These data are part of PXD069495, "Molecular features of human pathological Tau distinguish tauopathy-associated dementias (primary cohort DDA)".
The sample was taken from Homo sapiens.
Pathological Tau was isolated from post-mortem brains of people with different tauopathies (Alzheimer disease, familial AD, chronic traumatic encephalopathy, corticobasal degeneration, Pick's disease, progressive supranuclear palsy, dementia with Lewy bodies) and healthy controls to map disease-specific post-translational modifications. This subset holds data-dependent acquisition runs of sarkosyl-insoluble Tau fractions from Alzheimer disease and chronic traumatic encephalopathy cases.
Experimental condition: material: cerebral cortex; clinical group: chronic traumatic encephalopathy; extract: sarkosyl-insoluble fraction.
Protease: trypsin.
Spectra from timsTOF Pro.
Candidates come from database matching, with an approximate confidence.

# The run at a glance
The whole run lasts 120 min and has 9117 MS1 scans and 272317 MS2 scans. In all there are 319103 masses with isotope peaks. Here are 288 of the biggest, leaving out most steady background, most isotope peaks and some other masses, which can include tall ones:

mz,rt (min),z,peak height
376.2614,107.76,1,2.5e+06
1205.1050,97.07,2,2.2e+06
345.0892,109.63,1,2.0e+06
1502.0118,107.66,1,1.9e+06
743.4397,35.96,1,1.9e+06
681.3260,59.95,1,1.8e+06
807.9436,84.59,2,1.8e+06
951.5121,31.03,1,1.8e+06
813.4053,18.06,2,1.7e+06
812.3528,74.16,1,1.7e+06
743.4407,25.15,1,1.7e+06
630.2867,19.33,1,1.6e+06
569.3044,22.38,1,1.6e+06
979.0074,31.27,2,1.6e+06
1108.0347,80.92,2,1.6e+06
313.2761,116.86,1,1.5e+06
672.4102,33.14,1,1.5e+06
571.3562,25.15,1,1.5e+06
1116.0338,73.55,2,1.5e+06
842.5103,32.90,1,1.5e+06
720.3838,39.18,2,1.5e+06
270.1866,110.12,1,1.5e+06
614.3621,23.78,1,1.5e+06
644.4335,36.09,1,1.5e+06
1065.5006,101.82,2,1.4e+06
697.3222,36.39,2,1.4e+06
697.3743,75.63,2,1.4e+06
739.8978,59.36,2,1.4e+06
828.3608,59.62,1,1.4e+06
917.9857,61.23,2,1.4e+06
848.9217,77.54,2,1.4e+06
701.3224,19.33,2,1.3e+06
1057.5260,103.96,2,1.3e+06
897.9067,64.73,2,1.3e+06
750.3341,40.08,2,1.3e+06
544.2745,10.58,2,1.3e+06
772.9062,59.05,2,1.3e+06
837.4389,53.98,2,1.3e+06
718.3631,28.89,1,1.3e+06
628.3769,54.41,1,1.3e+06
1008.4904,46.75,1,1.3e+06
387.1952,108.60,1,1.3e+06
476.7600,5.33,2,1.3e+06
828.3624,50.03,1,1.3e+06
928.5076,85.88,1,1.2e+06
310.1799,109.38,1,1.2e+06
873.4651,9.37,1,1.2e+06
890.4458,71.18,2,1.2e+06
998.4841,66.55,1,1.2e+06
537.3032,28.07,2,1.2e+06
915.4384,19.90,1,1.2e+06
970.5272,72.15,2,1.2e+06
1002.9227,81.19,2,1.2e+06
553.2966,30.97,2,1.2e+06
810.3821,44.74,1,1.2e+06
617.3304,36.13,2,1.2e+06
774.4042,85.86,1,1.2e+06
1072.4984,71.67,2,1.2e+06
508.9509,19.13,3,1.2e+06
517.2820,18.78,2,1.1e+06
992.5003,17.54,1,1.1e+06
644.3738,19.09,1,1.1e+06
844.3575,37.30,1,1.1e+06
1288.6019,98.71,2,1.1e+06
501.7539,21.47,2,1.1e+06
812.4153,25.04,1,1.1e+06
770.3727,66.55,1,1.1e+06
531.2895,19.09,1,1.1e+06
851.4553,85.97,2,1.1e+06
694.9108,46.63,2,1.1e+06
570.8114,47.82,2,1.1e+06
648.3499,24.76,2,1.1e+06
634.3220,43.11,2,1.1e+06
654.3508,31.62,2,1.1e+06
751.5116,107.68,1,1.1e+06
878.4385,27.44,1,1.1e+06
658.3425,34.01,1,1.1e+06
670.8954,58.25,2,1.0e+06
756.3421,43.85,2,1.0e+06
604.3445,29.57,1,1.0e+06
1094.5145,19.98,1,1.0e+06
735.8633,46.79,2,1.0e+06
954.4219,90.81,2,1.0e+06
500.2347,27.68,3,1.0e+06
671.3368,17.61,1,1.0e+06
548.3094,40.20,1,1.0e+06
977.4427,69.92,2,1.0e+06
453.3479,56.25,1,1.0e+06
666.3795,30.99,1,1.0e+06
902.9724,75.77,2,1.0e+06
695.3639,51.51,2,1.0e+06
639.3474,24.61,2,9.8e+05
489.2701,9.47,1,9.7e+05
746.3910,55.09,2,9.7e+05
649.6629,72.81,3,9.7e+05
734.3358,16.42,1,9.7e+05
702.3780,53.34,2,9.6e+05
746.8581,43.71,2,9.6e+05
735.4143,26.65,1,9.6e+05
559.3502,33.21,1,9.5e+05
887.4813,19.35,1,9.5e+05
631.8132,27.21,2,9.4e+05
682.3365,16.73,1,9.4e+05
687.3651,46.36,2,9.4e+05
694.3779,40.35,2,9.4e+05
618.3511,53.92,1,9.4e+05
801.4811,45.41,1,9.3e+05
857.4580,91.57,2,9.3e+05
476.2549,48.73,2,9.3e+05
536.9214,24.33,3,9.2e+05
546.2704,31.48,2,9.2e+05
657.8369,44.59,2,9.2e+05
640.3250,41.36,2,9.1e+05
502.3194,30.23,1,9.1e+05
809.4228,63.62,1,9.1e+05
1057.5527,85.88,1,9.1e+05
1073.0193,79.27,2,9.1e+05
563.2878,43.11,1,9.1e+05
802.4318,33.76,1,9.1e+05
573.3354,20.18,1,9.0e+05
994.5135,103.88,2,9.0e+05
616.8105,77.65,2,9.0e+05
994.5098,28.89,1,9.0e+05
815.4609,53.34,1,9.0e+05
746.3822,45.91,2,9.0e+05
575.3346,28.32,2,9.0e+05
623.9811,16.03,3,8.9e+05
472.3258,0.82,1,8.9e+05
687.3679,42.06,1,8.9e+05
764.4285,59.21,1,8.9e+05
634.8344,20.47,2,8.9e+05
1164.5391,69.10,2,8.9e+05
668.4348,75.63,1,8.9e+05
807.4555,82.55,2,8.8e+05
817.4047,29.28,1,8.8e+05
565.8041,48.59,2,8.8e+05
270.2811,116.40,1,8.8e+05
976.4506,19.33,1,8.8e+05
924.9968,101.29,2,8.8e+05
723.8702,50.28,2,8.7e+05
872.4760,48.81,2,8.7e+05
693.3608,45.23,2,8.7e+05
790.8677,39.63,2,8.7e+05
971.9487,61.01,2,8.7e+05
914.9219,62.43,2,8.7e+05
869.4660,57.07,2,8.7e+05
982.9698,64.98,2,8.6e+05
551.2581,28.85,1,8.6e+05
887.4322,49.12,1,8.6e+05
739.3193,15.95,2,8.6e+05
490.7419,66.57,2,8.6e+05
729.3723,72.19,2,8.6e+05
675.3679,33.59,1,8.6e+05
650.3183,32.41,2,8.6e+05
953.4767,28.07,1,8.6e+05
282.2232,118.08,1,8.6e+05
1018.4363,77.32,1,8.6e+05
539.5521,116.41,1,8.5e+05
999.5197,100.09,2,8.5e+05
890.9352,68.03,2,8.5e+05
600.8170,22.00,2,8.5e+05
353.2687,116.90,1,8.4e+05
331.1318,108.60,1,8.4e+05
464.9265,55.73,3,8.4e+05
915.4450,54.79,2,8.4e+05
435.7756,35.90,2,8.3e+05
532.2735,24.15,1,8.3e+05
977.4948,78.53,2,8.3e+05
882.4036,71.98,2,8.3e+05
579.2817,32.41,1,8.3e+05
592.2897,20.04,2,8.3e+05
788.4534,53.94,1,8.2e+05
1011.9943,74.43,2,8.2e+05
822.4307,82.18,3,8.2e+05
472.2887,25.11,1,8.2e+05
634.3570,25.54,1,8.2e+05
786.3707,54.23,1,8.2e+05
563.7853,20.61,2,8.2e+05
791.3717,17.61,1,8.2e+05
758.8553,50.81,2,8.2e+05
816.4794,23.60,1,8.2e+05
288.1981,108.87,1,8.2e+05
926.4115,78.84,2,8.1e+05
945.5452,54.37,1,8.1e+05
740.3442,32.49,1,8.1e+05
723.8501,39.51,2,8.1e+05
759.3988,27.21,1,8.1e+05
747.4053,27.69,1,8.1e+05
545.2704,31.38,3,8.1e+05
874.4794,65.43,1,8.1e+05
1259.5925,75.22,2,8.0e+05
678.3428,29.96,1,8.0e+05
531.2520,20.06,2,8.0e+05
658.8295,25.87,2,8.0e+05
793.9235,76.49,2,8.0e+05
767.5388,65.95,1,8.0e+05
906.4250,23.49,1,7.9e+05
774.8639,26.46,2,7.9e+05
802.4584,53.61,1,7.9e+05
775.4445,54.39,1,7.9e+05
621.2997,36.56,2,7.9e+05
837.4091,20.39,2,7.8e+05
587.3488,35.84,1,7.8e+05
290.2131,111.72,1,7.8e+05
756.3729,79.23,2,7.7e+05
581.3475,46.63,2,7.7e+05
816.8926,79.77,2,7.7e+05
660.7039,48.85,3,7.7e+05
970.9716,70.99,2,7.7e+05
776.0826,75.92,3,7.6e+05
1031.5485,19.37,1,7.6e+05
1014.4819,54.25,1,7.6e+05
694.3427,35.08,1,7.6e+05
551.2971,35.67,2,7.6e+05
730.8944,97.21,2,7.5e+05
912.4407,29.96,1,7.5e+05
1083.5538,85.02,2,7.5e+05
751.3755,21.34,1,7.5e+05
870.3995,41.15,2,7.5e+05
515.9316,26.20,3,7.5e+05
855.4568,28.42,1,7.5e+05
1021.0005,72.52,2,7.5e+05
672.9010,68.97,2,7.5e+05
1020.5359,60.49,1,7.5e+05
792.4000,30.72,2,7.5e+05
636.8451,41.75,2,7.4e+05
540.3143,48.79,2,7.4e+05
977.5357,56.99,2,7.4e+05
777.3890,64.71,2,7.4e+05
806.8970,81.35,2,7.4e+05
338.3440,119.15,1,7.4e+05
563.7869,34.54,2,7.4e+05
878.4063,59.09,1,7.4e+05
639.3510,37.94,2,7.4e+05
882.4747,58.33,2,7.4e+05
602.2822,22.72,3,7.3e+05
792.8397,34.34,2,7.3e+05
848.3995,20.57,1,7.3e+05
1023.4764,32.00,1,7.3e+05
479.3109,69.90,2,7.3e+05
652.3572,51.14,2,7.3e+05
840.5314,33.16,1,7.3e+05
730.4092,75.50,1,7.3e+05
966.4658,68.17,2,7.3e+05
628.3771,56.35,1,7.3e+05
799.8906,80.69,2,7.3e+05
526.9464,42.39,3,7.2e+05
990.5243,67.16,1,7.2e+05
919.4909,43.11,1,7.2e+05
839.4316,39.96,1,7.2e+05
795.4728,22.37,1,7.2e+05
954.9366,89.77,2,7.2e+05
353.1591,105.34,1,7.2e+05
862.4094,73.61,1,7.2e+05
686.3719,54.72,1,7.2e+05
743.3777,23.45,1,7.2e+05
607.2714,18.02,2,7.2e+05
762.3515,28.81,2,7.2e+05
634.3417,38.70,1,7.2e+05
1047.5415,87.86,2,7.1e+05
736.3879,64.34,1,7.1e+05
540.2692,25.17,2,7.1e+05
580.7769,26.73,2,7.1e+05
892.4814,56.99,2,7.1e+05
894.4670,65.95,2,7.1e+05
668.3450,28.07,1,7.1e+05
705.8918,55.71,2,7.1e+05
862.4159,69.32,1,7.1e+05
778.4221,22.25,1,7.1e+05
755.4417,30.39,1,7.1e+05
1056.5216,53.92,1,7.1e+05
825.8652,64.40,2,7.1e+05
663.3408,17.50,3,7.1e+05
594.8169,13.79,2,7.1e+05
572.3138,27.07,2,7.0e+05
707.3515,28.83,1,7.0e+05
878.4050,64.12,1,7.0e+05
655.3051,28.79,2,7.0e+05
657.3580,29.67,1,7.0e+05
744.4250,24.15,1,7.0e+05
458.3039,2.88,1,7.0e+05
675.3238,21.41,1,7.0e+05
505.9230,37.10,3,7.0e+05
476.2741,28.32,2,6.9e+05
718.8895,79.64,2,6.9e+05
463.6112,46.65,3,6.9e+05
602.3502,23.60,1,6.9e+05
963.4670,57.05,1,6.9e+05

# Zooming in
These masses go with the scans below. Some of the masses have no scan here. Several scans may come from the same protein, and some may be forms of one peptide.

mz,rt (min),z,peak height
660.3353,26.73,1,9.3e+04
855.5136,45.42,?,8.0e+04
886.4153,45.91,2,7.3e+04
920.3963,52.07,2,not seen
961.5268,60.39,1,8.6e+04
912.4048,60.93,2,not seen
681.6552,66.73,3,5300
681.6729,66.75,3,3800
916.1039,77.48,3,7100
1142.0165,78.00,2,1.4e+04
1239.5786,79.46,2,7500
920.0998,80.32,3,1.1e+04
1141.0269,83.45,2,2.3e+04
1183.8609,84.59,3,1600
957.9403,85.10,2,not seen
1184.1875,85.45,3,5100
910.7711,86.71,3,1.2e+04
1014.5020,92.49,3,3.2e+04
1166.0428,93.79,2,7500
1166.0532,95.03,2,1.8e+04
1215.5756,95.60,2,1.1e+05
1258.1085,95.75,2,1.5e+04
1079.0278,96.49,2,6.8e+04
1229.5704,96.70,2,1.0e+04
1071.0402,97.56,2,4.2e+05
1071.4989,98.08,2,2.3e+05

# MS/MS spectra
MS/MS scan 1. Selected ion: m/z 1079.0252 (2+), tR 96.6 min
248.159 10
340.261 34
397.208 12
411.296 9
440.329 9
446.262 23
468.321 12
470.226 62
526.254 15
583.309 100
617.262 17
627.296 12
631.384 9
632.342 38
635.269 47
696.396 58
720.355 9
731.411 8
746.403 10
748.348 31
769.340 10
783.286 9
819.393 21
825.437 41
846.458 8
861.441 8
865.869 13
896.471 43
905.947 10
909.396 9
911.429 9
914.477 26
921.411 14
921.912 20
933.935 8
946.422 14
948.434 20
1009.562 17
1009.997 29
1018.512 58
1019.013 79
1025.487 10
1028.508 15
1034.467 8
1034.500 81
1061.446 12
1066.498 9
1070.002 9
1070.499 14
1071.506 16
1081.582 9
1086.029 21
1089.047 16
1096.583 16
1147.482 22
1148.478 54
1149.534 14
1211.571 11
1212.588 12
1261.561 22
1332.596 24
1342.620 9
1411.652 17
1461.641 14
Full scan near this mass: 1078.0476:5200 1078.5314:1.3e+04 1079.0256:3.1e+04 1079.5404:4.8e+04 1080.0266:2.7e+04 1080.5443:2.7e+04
Proposed peptides: not identified

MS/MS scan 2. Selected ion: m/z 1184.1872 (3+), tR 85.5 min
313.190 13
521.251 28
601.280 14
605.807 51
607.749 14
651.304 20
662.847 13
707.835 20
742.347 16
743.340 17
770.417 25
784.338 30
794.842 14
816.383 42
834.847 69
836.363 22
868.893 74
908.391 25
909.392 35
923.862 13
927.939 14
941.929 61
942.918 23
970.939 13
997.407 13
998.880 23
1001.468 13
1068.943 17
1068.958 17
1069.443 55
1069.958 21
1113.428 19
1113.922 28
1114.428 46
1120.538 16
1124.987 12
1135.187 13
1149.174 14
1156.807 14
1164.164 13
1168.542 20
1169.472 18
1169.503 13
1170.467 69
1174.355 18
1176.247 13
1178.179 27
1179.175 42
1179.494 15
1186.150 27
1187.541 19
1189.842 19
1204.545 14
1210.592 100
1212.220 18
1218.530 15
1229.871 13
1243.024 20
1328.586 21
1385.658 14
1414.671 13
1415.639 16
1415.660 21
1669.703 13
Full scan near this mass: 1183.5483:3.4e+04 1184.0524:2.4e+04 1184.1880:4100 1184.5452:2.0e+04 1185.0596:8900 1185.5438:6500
Proposed peptides: none found

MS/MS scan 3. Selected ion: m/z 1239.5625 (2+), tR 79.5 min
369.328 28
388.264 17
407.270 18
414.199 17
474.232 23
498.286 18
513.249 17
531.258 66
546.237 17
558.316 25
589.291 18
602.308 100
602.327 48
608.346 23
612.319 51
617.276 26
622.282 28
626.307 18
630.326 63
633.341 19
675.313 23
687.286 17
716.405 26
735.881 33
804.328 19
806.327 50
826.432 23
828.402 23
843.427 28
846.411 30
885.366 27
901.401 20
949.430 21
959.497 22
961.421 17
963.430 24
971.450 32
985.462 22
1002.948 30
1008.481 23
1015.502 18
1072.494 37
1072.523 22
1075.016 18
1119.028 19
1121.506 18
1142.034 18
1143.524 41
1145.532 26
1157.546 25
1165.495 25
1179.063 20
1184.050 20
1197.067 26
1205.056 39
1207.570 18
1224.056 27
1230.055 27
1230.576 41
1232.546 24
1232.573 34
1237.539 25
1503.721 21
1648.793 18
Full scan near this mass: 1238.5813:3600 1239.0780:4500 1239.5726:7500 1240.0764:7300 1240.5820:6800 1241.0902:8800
Proposed peptides: no confident match

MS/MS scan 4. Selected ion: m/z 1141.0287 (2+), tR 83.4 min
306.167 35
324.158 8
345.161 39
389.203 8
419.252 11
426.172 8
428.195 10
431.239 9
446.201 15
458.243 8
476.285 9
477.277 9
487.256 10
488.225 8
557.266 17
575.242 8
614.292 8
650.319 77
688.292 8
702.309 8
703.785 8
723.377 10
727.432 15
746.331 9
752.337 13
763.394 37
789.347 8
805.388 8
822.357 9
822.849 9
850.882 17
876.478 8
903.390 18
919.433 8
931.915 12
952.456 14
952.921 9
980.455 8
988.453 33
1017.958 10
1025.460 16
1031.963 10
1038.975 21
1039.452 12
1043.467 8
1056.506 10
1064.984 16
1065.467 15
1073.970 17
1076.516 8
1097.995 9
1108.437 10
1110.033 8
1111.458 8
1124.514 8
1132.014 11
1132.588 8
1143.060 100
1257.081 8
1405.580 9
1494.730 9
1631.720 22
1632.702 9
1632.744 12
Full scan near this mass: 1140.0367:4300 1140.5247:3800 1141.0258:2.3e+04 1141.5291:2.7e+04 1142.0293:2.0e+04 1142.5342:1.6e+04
Proposed peptides:
#1 ADQELMTYSHDNIIC[Propionamide]GITSV - 99%
Fragment annotation: 306.17 y3, 345.16 int IC[Propionamide]G, 419.25 y4, 458.24 int IIC[Propionamide]G, 557.27 b5, 650.32 y6, 688.29 b6, 763.39 y7, 789.35 b7, 876.48 y8, 903.39 b15^2, 919.43 y16^2, 931.92 b16^2, 988.45 b17^2, 1038.98 b18^2, 1039.45 b9, 1073.97 b19-NH3^2, 1132.01 precursor-H2O^2, 1405.58 b12, 1631.72 b14

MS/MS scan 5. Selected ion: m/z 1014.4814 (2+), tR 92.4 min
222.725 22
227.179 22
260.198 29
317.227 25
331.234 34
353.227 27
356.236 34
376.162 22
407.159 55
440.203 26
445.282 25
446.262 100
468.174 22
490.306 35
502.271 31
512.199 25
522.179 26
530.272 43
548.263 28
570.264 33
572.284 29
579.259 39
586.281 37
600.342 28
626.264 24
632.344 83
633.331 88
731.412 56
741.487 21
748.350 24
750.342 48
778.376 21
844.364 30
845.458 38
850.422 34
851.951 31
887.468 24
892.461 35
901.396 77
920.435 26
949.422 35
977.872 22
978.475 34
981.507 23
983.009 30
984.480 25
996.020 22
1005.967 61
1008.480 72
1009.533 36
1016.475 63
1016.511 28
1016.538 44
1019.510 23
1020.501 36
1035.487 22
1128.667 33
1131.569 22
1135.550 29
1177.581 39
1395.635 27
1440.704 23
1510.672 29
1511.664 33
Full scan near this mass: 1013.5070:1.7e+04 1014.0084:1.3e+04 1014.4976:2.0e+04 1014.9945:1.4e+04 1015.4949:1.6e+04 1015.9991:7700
Proposed peptides:
#1 LLAGYDDFNC[Propionamide]NVWDALK - 99%
Fragment annotation: 227.18 b2, 260.20 y2, 331.23 y3, 407.16 int AGYD, 446.26 y4, 632.34 y5, 633.33 b6, 731.41 y6, 748.35 b7, 845.46 y7, 901.40 y15^2, 949.42 y16-NH3^2, 1005.97 precursor-NH3^2, 1019.51 y8, 1395.64 y11, 1510.67 y12, 1511.66 y12+i

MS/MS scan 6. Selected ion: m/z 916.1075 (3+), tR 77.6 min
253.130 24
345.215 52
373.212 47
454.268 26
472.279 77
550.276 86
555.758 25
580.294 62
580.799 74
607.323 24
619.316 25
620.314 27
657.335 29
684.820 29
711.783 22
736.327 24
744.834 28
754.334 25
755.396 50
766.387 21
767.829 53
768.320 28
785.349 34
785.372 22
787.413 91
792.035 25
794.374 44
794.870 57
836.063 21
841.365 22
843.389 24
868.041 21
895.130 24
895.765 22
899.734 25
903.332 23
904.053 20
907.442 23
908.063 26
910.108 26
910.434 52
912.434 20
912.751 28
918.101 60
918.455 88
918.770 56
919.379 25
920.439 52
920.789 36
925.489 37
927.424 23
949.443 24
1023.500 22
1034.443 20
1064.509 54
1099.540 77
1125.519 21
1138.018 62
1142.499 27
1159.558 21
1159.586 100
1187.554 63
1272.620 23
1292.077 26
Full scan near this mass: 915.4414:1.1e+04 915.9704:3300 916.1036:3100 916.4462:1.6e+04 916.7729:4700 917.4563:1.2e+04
Proposed peptides:
#1 ADQELM[Oxidation]TYSHDNIIC[Propionamide]GITSVSFSK - 60%
Fragment annotation: 550.28 y10^2, 755.40 y7, 767.83 b13^2, 910.11 precursor-H2O^3, 910.43 precursor-NH3^3, 925.49 y9, 1099.54 y10, 1292.08 b23-NH3^2

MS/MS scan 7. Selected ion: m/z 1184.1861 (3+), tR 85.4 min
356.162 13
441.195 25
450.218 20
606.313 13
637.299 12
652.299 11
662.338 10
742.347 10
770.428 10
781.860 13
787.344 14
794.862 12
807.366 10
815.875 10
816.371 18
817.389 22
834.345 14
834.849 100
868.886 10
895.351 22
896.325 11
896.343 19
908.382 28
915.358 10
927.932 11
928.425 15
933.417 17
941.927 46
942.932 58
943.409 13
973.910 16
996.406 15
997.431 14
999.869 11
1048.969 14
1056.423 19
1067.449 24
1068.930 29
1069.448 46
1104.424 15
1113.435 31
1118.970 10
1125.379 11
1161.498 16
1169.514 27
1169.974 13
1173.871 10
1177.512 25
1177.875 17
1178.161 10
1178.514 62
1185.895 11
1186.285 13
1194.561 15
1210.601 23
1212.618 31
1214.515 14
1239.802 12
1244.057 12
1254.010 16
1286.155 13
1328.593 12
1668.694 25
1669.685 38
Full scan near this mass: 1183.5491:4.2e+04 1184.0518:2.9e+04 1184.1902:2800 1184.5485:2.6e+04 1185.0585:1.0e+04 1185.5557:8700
Proposed peptides:
#1 QTFTGHESDINAIC[Propionamide]FFPN[Deamidated]GNAFATGSDDATC[Propionamide]R - 70%
#2 QTFTGHESDINAIC[Propionamide]FFPNGN[Deamidated]AFATGSDDATC[Propionamide]R - 15%
The peaks do not settle the modification site.
Fragment annotation under the best match: 450.22 y3, 794.86 b14^2, 834.85 y16^2, 895.35 y8, 908.38 y17^2, 933.42 b16-NH3^2, 941.93 b16^2, 996.41 y9, 1067.45 y10, 1068.93 y19^2, 1178.16 precursor-H2O^3, 1178.51 precursor-NH3^3, 1214.52 y11, 1328.59 b24^2, 1668.69 y16, 1669.69 y16+i

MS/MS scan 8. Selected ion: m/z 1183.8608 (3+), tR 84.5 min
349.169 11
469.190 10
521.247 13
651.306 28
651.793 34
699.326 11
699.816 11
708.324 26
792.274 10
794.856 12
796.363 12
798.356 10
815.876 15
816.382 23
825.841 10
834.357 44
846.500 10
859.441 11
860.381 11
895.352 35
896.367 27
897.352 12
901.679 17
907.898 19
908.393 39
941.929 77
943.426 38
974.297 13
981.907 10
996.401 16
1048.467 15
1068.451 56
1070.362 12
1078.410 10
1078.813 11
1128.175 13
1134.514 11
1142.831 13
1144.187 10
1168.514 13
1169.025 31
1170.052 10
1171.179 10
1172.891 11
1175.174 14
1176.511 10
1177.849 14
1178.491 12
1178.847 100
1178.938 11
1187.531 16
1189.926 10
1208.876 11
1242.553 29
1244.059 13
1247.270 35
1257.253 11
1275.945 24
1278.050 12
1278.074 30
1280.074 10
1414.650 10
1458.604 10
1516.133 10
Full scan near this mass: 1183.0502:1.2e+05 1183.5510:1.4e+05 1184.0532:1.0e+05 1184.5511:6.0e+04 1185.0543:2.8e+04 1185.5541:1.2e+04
Proposed peptides:
#1 QTFTGHESDINAIC[Propionamide]FFPNGNAFATGSDDATC[Propionamide]R - 90%
Fragment annotation: 349.17 y2, 469.19 int C[Propionamide]FF, 521.25 y4, 699.33 b13-NH3^2, 794.86 b14^2, 825.84 y16-NH3^2, 834.36 y16^2, 895.35 y8, 907.90 y17^2, 908.39 y17^2+i, 941.93 b16^2, 996.40 y9, 1068.45 y19^2, 1168.51 b21^2, 1169.03 b21^2+i, 1177.85 precursor-H2O^3, 1414.65 b13

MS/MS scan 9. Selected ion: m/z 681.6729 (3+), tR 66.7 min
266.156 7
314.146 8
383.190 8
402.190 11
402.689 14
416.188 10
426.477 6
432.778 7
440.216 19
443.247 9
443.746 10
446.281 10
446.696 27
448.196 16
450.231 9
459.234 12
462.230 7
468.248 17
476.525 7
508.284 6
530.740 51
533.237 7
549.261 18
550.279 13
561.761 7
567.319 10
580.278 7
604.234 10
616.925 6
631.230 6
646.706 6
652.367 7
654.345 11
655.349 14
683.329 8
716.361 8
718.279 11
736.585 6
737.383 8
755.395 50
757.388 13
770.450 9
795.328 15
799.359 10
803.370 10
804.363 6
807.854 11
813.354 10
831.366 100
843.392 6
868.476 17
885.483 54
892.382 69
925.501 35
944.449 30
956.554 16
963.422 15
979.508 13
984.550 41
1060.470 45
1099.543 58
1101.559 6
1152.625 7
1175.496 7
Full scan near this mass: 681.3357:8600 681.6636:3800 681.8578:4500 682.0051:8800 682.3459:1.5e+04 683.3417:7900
Proposed peptides:
#1 TYSHDNIIC[Propionamide]GITSVSFSK - 99%
Fragment annotation: 416.19 b7^2, 450.23 y4-H2O, 468.25 y4, 550.28 y10^2, 567.32 y5, 604.23 b5, 654.35 y6, 718.28 b6, 737.38 y7-H2O, 755.40 y7, 803.37 a7, 813.35 b7-H2O, 831.37 b7, 868.48 y8, 925.50 y9, 944.45 b8, 1099.54 y10, 1175.50 b10

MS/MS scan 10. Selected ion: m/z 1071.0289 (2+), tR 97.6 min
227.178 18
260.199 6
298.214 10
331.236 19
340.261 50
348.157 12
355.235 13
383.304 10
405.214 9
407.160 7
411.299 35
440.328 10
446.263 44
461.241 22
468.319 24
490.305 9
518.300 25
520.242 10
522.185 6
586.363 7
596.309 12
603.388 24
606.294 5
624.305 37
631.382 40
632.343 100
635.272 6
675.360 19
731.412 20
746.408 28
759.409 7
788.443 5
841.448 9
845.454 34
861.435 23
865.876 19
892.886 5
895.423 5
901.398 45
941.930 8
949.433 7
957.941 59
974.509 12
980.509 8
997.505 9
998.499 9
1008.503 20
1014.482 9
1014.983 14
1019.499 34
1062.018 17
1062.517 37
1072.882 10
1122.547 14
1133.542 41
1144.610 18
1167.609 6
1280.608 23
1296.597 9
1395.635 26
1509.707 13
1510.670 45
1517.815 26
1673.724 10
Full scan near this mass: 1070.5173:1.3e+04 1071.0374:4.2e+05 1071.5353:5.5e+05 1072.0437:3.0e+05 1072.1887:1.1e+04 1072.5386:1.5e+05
Against scan 5, this peptide measures about 113.09 Da heavier. The peaks in common include that scan's y4, y5, y6, y7, y8, y11, y12 and y15^2. Shifted by that mass: scan 5's b7 to 861.44 (b8 here).
Proposed peptides:
#1 LLLAGYDDFNC[Propionamide]NVWDALK - 99%
Fragment annotation: 227.18 b2, 260.20 y2, 298.21 int LLA, 331.24 y3, 340.26 b3, 355.24 int LLAG, 383.30 a4, 405.21 int LAGY, 407.16 int AGYD, 411.30 b4, 440.33 a5, 446.26 y4, 468.32 b5, 603.39 a6, 631.38 b6, 632.34 y5, 731.41 y6, 746.41 b7, 845.45 y7, 861.44 b8, 865.88 y14^2, 892.89 y15-NH3^2, 901.40 y15^2, 949.43 y16-NH3^2, 957.94 y16^2, 980.51 a9, 1008.50 b9, 1014.48 y17^2, 1014.98 y17^2+i, 1019.50 y8, 1062.02 precursor-H2O^2, 1062.52 precursor-NH3^2, 1122.55 b10, 1133.54 y9, 1280.61 y10, 1296.60 b11, 1395.64 y11, 1509.71 b13, 1510.67 y12, 1673.72 y13
Further peaks fit a co-eluting peptide: SPYLYPLYGLGELPQGFAR (2+, m/z 1071.06): 348.16 b3, 461.24 b4, 624.31 b5, 675.36 y6, 788.44 y7, 974.51 y9, 997.51 b8, 1144.61 y11, 1167.61 b10, 1517.82 y14

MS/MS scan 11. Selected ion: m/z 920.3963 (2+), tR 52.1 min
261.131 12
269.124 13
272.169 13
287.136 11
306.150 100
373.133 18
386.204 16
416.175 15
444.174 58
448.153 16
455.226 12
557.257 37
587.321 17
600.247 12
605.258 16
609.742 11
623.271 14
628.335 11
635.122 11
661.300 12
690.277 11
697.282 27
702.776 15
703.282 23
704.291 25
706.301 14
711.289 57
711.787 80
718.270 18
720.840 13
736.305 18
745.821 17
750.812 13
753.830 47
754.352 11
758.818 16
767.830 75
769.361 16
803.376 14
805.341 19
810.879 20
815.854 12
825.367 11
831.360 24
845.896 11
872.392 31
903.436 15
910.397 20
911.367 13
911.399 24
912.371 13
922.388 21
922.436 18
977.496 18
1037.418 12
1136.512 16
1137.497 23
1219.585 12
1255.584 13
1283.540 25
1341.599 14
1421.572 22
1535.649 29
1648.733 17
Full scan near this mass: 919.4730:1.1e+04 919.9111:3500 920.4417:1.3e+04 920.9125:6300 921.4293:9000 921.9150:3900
Relative to scan 4, the neutral mass is about 441.26 Da lighter. Shared peaks include that scan's b5. Shifted by that mass, divided by the ion's charge: scan 4's b16^2 to 711.29 (b12^2 here), b17^2 to 767.83 (b13^2 here).
Proposed peptides:
#1 ADQELM[Oxidation]TYSHDNIIC[Propionamide] - 99%
Fragment annotation: 287.14 a3, 306.15 y2, 444.17 b4, 557.26 b5, 702.78 b12-NH3^2, 703.28 b12-NH3^2+i, 704.29 b6, 711.29 b12^2, 711.79 b12^2+i, 758.82 b13-H2O^2, 767.83 b13^2, 805.34 b7, 815.85 b14-NH3^2, 872.39 y7, 911.40 precursor-H2O^2, 1037.42 b9-H2O, 1136.51 y9, 1283.54 y10, 1421.57 b12

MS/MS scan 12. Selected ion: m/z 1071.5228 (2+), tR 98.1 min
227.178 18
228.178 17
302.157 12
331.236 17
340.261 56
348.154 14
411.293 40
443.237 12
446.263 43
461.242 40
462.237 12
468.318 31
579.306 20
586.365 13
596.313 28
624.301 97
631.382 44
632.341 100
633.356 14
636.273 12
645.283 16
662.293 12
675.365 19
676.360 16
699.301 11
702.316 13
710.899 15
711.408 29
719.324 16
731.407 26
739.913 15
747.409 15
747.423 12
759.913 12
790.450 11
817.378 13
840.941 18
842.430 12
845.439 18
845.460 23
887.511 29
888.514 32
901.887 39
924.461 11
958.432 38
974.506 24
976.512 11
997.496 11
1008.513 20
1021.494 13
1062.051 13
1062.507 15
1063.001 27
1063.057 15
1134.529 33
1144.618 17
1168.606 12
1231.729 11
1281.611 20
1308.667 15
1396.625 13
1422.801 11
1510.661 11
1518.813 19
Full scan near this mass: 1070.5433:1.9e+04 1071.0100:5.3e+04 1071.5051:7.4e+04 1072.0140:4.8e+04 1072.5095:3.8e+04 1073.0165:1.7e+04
Against scan 10, this peptide measures about 0.99 Da heavier. Recurring here: that scan's b5, b6, b9, y3, y4, y5, y6 and y7. Shifted by that mass, divided by the ion's charge: scan 10's y9 to 1134.53, y10 to 1281.61, y11 to 1396.63, y15^2 to 901.89, y16^2 to 958.43.
Proposed peptides:
#1 LLLAGYDDFN[Deamidated]C[Propionamide]NVWDALK - 75%
#2 LLLAGYDDFNC[Propionamide]N[Deamidated]VWDALK - 20%
The peaks do not settle the modification site.
Fragment annotation under the best match: 227.18 b2, 331.24 y3, 340.26 b3, 411.29 b4, 446.26 y4, 468.32 b5, 631.38 b6, 632.34 y5, 731.41 y6, 845.46 y7, 901.89 y15^2, 958.43 y16^2, 1008.51 b9, 1062.51 precursor-H2O^2, 1063.00 precursor-NH3^2, 1134.53 y9, 1281.61 y10, 1396.63 y11

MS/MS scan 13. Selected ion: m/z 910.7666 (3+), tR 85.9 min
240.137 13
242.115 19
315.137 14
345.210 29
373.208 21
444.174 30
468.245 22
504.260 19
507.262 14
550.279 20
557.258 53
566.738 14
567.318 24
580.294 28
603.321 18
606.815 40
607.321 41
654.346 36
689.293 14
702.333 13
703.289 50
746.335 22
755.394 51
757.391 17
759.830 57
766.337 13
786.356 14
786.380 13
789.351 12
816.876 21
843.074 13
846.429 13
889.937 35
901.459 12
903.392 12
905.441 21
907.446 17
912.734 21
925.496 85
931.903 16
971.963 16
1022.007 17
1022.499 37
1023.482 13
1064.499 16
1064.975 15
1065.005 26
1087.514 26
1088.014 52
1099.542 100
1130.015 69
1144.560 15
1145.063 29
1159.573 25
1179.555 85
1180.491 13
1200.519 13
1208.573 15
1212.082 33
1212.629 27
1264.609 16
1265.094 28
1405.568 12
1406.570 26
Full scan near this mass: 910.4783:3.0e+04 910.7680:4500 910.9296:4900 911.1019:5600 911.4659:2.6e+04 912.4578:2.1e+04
Against scan 4, this peptide measures about 449.24 Da heavier. Shared peaks include that scan's b5, b7, b12, b15^2 and b16^2. Shifted by that mass: that scan's y3 to 755.39 (y7 here), y6 to 1099.54 (y10 here), y7 to 1212.63 (y11 here).
Proposed peptides:
#1 ADQELMTYSHDNIIC[Propionamide]GITSVSFSK - 99%
Fragment annotation: 444.17 b4, 468.25 y4, 550.28 y10^2, 557.26 b5, 567.32 y5, 606.82 y11^2, 607.32 y11^2+i, 654.35 y6, 703.29 b12^2, 755.39 y7, 759.83 b13^2, 789.35 b7, 846.43 y15^2, 889.94 y16^2, 903.39 b15^2, 925.50 y9, 931.90 b16^2, 1022.01 y18^2, 1087.51 y19^2, 1088.01 y19^2+i, 1099.54 y10, 1208.57 y21^2, 1212.63 y11, 1405.57 b12

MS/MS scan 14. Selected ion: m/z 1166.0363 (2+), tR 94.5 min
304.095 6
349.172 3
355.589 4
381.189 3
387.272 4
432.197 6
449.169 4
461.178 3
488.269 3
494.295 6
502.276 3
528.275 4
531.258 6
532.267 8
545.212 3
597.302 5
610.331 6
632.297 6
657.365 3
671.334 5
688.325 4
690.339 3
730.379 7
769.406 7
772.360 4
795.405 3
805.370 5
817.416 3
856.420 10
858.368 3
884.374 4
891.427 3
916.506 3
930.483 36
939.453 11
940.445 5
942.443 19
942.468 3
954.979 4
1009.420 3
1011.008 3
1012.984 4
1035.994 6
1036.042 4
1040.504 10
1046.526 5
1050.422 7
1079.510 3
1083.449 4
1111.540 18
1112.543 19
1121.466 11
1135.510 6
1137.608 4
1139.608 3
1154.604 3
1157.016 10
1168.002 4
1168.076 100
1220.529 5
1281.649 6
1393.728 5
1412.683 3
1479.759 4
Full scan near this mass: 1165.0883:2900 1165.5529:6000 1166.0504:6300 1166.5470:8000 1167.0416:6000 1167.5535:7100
Proposed peptides:
#1 SC[Propionamide]LGVTDDGMAVATGSWDSFLK - 99%
Fragment annotation: 304.10 int DGM, 432.20 b4, 494.30 y4, 531.26 b5, 597.30 y11-NH3^2, 632.30 b6, 795.41 y6, 939.45 y8, 1040.50 y9, 1050.42 b10, 1111.54 y10, 1112.54 y10+i, 1121.47 b11, 1157.02 precursor-H2O^2, 1220.53 b12, 1281.65 y12, 1412.68 y13

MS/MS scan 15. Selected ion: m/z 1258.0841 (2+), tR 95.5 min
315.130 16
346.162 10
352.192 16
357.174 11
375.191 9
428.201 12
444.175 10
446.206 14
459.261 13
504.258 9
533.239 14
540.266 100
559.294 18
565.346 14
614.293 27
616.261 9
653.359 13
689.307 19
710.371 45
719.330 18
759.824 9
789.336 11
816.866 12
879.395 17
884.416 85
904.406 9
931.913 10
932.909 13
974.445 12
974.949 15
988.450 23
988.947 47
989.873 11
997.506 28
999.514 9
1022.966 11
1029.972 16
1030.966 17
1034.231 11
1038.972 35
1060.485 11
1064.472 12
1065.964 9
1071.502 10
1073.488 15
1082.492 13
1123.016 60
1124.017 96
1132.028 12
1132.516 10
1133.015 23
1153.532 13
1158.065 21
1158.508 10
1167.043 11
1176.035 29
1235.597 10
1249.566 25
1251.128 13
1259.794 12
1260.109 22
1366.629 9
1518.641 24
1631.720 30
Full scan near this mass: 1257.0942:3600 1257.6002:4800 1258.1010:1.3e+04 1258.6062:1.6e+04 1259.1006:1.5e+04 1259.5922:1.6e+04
Relative to scan 13, this peptide measures about 215.12 Da lighter. The peaks in common include that scan's b4, b7, b13^2 and b16^2. Moved by the same mass: scan 13's y5 to 352.19 (y3 here), y7 to 540.27 (y5 here), y9 to 710.37 (y7 here), y10 to 884.42 (y8 here), y11 to 997.51 (y9 here).
Proposed peptides:
#1 ADQELMTYSHDNIIC[Propionamide]GITSVSF - 99%
Fragment annotation: 315.13 b3, 352.19 y3, 444.18 b4, 446.21 int C[Propionamide]GIT, 540.27 y5, 653.36 y6, 710.37 y7, 759.82 b13^2, 789.34 b7, 884.42 y8, 931.91 b16^2, 988.45 b17^2, 988.95 b17^2+i, 997.51 y9, 1029.97 b18-H2O^2, 1038.97 b18^2, 1073.49 b19-H2O^2, 1082.49 b19^2, 1123.02 b20-H2O^2, 1132.03 b20^2, 1158.51 b10-H2O, 1167.04 b21-NH3^2, 1249.57 precursor-NH3^2, 1518.64 b13, 1631.72 b14

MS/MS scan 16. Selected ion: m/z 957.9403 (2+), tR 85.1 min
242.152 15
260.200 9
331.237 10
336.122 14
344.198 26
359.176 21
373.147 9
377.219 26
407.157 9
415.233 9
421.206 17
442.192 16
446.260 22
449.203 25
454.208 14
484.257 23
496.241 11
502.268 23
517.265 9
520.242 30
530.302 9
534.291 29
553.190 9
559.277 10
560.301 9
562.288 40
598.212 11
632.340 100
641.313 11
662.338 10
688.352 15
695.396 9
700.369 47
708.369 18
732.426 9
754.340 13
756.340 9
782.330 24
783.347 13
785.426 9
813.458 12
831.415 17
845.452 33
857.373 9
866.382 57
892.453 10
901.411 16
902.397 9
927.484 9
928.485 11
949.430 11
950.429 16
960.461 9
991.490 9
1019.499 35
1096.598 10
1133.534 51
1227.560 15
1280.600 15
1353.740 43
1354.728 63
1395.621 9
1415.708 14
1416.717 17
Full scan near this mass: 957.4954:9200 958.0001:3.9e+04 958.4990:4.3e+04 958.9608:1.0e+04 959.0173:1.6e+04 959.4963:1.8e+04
Against scan 5, the neutral mass is about 113.08 Da lighter. The peaks in common include that scan's y2, y3, y4, y5, y7, y8, y11 and y15^2. Moved by the same mass: scan 5's b6 to 520.24 (b5 here).
Proposed peptides:
#1 LAGYDDFNC[Propionamide]NVWDALK - 99%
Fragment annotation: 242.15 b3, 260.20 y2, 331.24 y3, 336.12 int GYD, 407.16 int AGYD, 446.26 y4, 520.24 b5, 632.34 y5, 754.34 a7, 782.33 b7, 845.45 y7, 857.37 y14-NH3^2, 901.41 y15^2, 949.43 precursor-NH3^2, 1019.50 y8, 1133.53 y9, 1280.60 y10, 1395.62 y11

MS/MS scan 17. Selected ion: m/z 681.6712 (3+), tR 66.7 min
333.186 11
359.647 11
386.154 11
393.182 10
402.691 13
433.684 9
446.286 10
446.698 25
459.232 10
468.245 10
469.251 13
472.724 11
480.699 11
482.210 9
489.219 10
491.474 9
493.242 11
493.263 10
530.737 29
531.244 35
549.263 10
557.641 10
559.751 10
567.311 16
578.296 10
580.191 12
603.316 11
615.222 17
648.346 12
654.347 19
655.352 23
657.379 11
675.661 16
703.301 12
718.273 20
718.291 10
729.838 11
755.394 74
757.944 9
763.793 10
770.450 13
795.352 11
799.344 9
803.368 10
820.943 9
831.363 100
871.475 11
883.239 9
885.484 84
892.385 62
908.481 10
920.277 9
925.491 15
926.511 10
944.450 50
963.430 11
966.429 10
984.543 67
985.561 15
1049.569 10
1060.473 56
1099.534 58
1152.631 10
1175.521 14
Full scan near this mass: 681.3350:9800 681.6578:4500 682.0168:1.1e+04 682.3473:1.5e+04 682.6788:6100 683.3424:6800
The same precursor as scan 9 and at about the same time. The peaks in common include that scan's b8, b10, y4, y5, y6, y7, y9 and y10.
Proposed peptides:
#1 TYSHDNIIC[Propionamide]GITSVSFSK - 99%
Fragment annotation: 359.65 b6^2, 468.25 y4, 472.72 b8^2, 489.22 b4, 559.75 b9^2, 567.31 y5, 654.35 y6, 675.66 precursor-H2O^3, 718.27 b6, 729.84 b13-H2O^2, 755.39 y7, 803.37 a7, 831.36 b7, 908.48 y9-NH3, 925.49 y9, 944.45 b8, 1099.53 y10, 1175.52 b10

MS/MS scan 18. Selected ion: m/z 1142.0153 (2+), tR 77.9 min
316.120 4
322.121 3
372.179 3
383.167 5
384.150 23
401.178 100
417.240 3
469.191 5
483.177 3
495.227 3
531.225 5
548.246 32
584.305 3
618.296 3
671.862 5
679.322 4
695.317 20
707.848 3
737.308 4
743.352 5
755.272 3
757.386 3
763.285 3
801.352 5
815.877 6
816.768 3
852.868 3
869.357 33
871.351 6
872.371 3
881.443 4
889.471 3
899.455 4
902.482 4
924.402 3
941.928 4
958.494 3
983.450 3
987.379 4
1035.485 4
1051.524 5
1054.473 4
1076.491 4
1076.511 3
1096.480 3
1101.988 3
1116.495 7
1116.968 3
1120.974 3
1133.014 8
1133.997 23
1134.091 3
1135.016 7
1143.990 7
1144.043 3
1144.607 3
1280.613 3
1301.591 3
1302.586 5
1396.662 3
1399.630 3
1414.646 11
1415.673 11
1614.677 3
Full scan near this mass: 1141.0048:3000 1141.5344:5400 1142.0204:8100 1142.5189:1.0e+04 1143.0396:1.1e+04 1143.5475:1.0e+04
Proposed peptides:
#1 QTFTGHESDINAIC[Propionamide]FFPNGN - 90%
Fragment annotation: 322.12 int C[Propionamide]F, 383.17 y4-H2O, 384.15 y4-NH3, 401.18 y4, 469.19 int C[Propionamide]FF, 531.23 y5-NH3, 548.25 y5, 695.32 y6, 801.35 b7, 869.36 y7, 871.35 b8-NH3, 941.93 b16^2, 1116.50 b10, 1133.01 precursor-H2O^2, 1280.61 y11, 1301.59 b12, 1302.59 b12+i, 1396.66 b13-H2O, 1414.65 b13

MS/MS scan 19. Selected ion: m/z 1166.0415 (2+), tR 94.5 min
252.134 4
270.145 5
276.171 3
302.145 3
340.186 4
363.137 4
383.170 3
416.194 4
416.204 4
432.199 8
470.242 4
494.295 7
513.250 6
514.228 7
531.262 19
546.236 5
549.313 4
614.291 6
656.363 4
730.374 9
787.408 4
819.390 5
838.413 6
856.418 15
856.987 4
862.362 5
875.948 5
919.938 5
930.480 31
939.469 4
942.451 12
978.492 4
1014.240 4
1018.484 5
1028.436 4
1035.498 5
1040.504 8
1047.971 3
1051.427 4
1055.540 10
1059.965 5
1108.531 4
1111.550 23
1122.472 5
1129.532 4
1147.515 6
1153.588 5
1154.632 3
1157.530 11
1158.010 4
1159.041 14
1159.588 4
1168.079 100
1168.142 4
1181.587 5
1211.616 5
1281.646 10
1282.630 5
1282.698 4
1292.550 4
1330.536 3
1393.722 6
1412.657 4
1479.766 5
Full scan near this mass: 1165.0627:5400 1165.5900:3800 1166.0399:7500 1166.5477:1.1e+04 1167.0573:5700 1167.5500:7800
The same precursor as scan 14 and at about the same time. Shared peaks include scan 14's b4, b5, y4, y8, y9, y10 and y12.
Proposed peptides:
#1 SC[Propionamide]LGVTDDGMAVATGSWDSFLK - 90%
Fragment annotation: 432.20 b4, 494.30 y4, 513.25 b5-H2O, 531.26 b5, 614.29 b6-H2O, 862.36 b8, 939.47 y8, 1035.50 y20^2, 1040.50 y9, 1111.55 y10, 1157.53 precursor-NH3^2, 1281.65 y12

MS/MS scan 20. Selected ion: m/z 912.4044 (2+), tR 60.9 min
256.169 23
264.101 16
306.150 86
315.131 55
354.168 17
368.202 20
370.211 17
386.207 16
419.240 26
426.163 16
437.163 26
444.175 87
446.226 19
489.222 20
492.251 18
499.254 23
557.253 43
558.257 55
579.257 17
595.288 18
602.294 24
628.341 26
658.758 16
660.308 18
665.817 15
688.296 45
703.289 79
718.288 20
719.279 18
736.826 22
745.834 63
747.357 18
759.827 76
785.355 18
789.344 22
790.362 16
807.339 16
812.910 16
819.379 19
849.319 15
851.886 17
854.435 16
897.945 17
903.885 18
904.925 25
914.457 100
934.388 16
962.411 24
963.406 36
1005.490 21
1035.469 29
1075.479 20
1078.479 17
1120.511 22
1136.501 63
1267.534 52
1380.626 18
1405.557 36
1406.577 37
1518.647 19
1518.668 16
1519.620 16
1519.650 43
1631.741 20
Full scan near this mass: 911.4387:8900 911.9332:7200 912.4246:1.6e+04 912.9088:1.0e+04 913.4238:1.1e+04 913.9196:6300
Against scan 11, the neutral mass is about 15.98 Da lighter. Shared peaks include scan 11's b4, b5, y2 and y9. Shifted by that mass, divided by the ion's charge: scan 11's b6 to 688.30, b7 to 789.34, b12 to 1405.56, b12^2 to 703.29, b13^2 to 759.83.
Proposed peptides:
#1 ADQELMTYSHDNIIC[Propionamide] - 99%
Fragment annotation: 306.15 y2, 315.13 b3, 419.24 y3, 426.16 b4-H2O, 444.18 b4, 557.25 b5, 688.30 b6, 703.29 b12^2, 759.83 b13^2, 785.36 y6, 789.34 b7, 819.38 y13^2, 903.89 precursor-NH3^2, 934.39 b8-H2O, 1035.47 y8, 1136.50 y9, 1267.53 y10, 1380.63 y11, 1405.56 b12, 1518.65 b13, 1631.74 b14

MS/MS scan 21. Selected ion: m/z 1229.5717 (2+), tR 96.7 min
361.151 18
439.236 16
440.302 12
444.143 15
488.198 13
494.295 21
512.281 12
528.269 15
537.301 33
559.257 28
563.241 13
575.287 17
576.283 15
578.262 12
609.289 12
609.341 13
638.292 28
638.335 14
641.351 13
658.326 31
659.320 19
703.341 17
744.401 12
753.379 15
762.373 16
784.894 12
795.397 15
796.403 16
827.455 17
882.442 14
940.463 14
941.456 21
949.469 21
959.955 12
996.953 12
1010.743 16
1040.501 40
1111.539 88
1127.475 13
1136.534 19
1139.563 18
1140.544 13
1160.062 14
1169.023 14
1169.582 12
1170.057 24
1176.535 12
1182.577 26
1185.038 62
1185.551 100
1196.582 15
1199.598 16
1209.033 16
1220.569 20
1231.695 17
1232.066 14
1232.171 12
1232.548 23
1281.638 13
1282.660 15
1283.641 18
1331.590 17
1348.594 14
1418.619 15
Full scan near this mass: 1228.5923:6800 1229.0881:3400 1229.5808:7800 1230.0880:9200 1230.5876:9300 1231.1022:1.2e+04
Proposed peptides:
#1 [Formyl]-VSC[Propionamide]LGVTDDGMAVATGSWDSFLK - 35%
Fragment annotation: 361.15 a3, 494.30 y4, 559.26 b5, 658.33 b6, 795.40 y6, 796.40 y6+i, 882.44 y7, 941.46 y18-H2O^2, 1040.50 y9, 1111.54 y10, 1220.57 precursor-H2O^2, 1281.64 y12, 1418.62 b14

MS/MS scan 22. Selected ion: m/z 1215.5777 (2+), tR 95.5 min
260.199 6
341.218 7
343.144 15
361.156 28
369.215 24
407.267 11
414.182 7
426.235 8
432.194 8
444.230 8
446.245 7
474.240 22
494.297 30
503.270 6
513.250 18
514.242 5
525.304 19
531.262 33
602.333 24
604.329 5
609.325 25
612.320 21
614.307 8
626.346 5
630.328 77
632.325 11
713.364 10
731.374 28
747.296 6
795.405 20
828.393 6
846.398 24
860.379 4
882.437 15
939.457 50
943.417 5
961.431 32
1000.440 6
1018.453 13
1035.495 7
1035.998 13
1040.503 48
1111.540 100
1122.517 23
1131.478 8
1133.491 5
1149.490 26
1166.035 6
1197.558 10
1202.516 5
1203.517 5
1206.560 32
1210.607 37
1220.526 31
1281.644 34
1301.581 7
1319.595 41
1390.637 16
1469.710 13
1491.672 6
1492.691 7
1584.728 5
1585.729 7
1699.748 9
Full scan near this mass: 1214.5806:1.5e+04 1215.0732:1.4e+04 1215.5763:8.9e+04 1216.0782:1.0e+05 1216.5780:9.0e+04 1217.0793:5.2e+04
Compared with scan 19, the neutral mass is about 99.07 Da heavier. Recurring here: that scan's y4, y8, y9, y10, y12 and y20^2. Moved by the same mass: scan 19's b4 to 531.26 (b5 here), b5 to 630.33 (b6 here), b8 to 961.43 (b9 here).
Proposed peptides:
#1 VSC[Propionamide]LGVTDDGMAVATGSWDSFLK - 99%
Fragment annotation: 260.20 y2, 343.14 b3-H2O, 361.16 b3, 407.27 y3, 432.19 int SC[Propionamide]LG, 444.23 int C[Propionamide]LGV, 446.25 a4, 474.24 b4, 494.30 y4, 513.25 b5-H2O, 531.26 b5, 602.33 a6, 609.33 y5, 612.32 b6-H2O, 630.33 b6, 632.33 y12-H2O^2, 713.36 b7-H2O, 731.37 b7, 795.41 y6, 828.39 b8-H2O, 846.40 b8, 882.44 y7, 939.46 y8, 943.42 b9-H2O, 961.43 b9, 1000.44 b10-H2O, 1018.45 b10, 1035.50 y20^2, 1036.00 y20^2+i, 1040.50 y9, 1111.54 y10, 1122.52 y21^2, 1131.48 b11-H2O, 1149.49 b11, 1166.04 y22^2, 1202.52 b12-H2O, 1203.52 b12-H2O+i, 1206.56 precursor-H2O^2, 1210.61 y11, 1220.53 b12, 1281.64 y12, 1301.58 b13-H2O, 1319.60 b13, 1390.64 b14, 1469.71 y14, 1491.67 b15, 1584.73 y15, 1585.73 y15+i, 1699.75 y16

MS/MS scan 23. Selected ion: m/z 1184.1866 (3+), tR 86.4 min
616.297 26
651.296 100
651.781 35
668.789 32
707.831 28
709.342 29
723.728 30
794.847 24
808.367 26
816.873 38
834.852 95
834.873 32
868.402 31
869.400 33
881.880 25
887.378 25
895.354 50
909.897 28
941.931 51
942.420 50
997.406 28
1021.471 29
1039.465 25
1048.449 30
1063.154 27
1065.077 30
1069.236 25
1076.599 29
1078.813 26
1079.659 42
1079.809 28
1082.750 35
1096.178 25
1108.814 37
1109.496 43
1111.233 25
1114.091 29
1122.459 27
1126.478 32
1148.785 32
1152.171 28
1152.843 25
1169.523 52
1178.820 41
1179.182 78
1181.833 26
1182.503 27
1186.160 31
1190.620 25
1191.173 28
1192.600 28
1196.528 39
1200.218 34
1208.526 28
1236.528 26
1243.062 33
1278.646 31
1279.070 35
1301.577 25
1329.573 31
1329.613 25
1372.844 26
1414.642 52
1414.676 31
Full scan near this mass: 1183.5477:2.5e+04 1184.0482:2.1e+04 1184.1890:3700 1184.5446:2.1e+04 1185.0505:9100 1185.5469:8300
Proposed peptides:
#1 QTFTGHESDINAIC[Propionamide]FFPN[Deamidated]GNAFATGSDDATC[Propionamide]R - 25%
#2 QTFTGHESDINAIC[Propionamide]FFPNGN[Deamidated]AFATGSDDATC[Propionamide]R - 10%
The peaks do not settle the modification site.
Fragment annotation under the best match: 651.30 b12^2, 707.83 b13^2, 794.85 b14^2, 834.85 y16^2, 868.40 b15^2, 895.35 y8, 941.93 b16^2, 1039.47 b18-NH3^2, 1301.58 b12, 1414.68 b13

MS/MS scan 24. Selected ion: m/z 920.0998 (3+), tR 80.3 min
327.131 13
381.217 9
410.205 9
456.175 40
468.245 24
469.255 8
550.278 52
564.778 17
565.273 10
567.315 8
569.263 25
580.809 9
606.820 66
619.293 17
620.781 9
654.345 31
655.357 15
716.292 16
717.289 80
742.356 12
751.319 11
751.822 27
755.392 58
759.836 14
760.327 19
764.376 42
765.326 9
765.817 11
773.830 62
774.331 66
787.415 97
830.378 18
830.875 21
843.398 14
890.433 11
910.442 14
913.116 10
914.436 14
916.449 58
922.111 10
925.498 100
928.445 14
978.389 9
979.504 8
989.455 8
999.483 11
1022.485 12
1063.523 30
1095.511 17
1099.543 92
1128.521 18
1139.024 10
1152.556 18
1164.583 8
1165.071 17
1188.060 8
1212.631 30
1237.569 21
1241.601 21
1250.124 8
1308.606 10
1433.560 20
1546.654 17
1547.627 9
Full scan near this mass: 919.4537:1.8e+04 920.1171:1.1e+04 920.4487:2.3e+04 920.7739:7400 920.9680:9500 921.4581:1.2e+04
Proposed peptides: no confident match

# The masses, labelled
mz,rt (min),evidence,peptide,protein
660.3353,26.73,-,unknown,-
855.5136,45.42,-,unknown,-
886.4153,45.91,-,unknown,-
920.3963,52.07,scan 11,ADQELM[Oxidation]TYSHDNIIC[Propionamide],GNB1
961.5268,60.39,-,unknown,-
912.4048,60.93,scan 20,ADQELMTYSHDNIIC[Propionamide],GNB1
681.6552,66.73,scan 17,TYSHDNIIC[Propionamide]GITSVSFSK,GNB1
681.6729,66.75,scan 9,TYSHDNIIC[Propionamide]GITSVSFSK,GNB1
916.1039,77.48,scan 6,ADQELM[Oxidation]TYSHDNIIC[Propionamide]GITSVSFSK (uncertain),"GNB1, if the peptide is right"
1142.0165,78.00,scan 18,QTFTGHESDINAIC[Propionamide]FFPNGN,GNB1
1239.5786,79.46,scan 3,unknown,-
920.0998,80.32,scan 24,unknown,-
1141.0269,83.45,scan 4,ADQELMTYSHDNIIC[Propionamide]GITSV,GNB1
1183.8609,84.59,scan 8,QTFTGHESDINAIC[Propionamide]FFPNGNAFATGSDDATC[Propionamide]R,GNB1
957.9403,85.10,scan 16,LAGYDDFNC[Propionamide]NVWDALK,GNB1
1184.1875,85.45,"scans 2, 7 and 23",QTFTGHESDINAIC[Propionamide]FFPN[Deamidated]GNAFATGSDDATC[Propionamide]R (site uncertain),GNB1
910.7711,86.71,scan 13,ADQELMTYSHDNIIC[Propionamide]GITSVSFSK,GNB1
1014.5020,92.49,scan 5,LLAGYDDFNC[Propionamide]NVWDALK,GNB1
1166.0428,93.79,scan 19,SC[Propionamide]LGVTDDGMAVATGSWDSFLK,GNB1 (or a close relative)
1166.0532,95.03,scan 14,SC[Propionamide]LGVTDDGMAVATGSWDSFLK,GNB1 (or a close relative)
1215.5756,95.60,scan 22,VSC[Propionamide]LGVTDDGMAVATGSWDSFLK,GNB1 (or a close relative)
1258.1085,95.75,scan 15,ADQELMTYSHDNIIC[Propionamide]GITSVSF,GNB1
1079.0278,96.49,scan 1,unknown,-
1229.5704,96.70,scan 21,[Formyl]-VSC[Propionamide]LGVTDDGMAVATGSWDSFLK (only a guess),"GNB1 (or a close relative), if the peptide is right"
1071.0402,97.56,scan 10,LLLAGYDDFNC[Propionamide]NVWDALK,GNB1
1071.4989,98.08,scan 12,LLLAGYDDFN[Deamidated]C[Propionamide]NVWDALK (site uncertain),GNB1

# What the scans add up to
- Scans 4, 5, 7, 8, 9, 10, 11, 12, 13, 14, 15, 16, 17, 18, 19, 20 and 22: 12 peptides of Guanine nucleotide-binding protein G(I)/G(S)/G(T) subunit beta-1 (GNB1, P62873). These scans cover residues 220-251, 257-280, 284-301 and 315-337 of its 340 residues. 2 of the peptides could also come from a close relative. Scans 6, 21 and 23 may belong here too.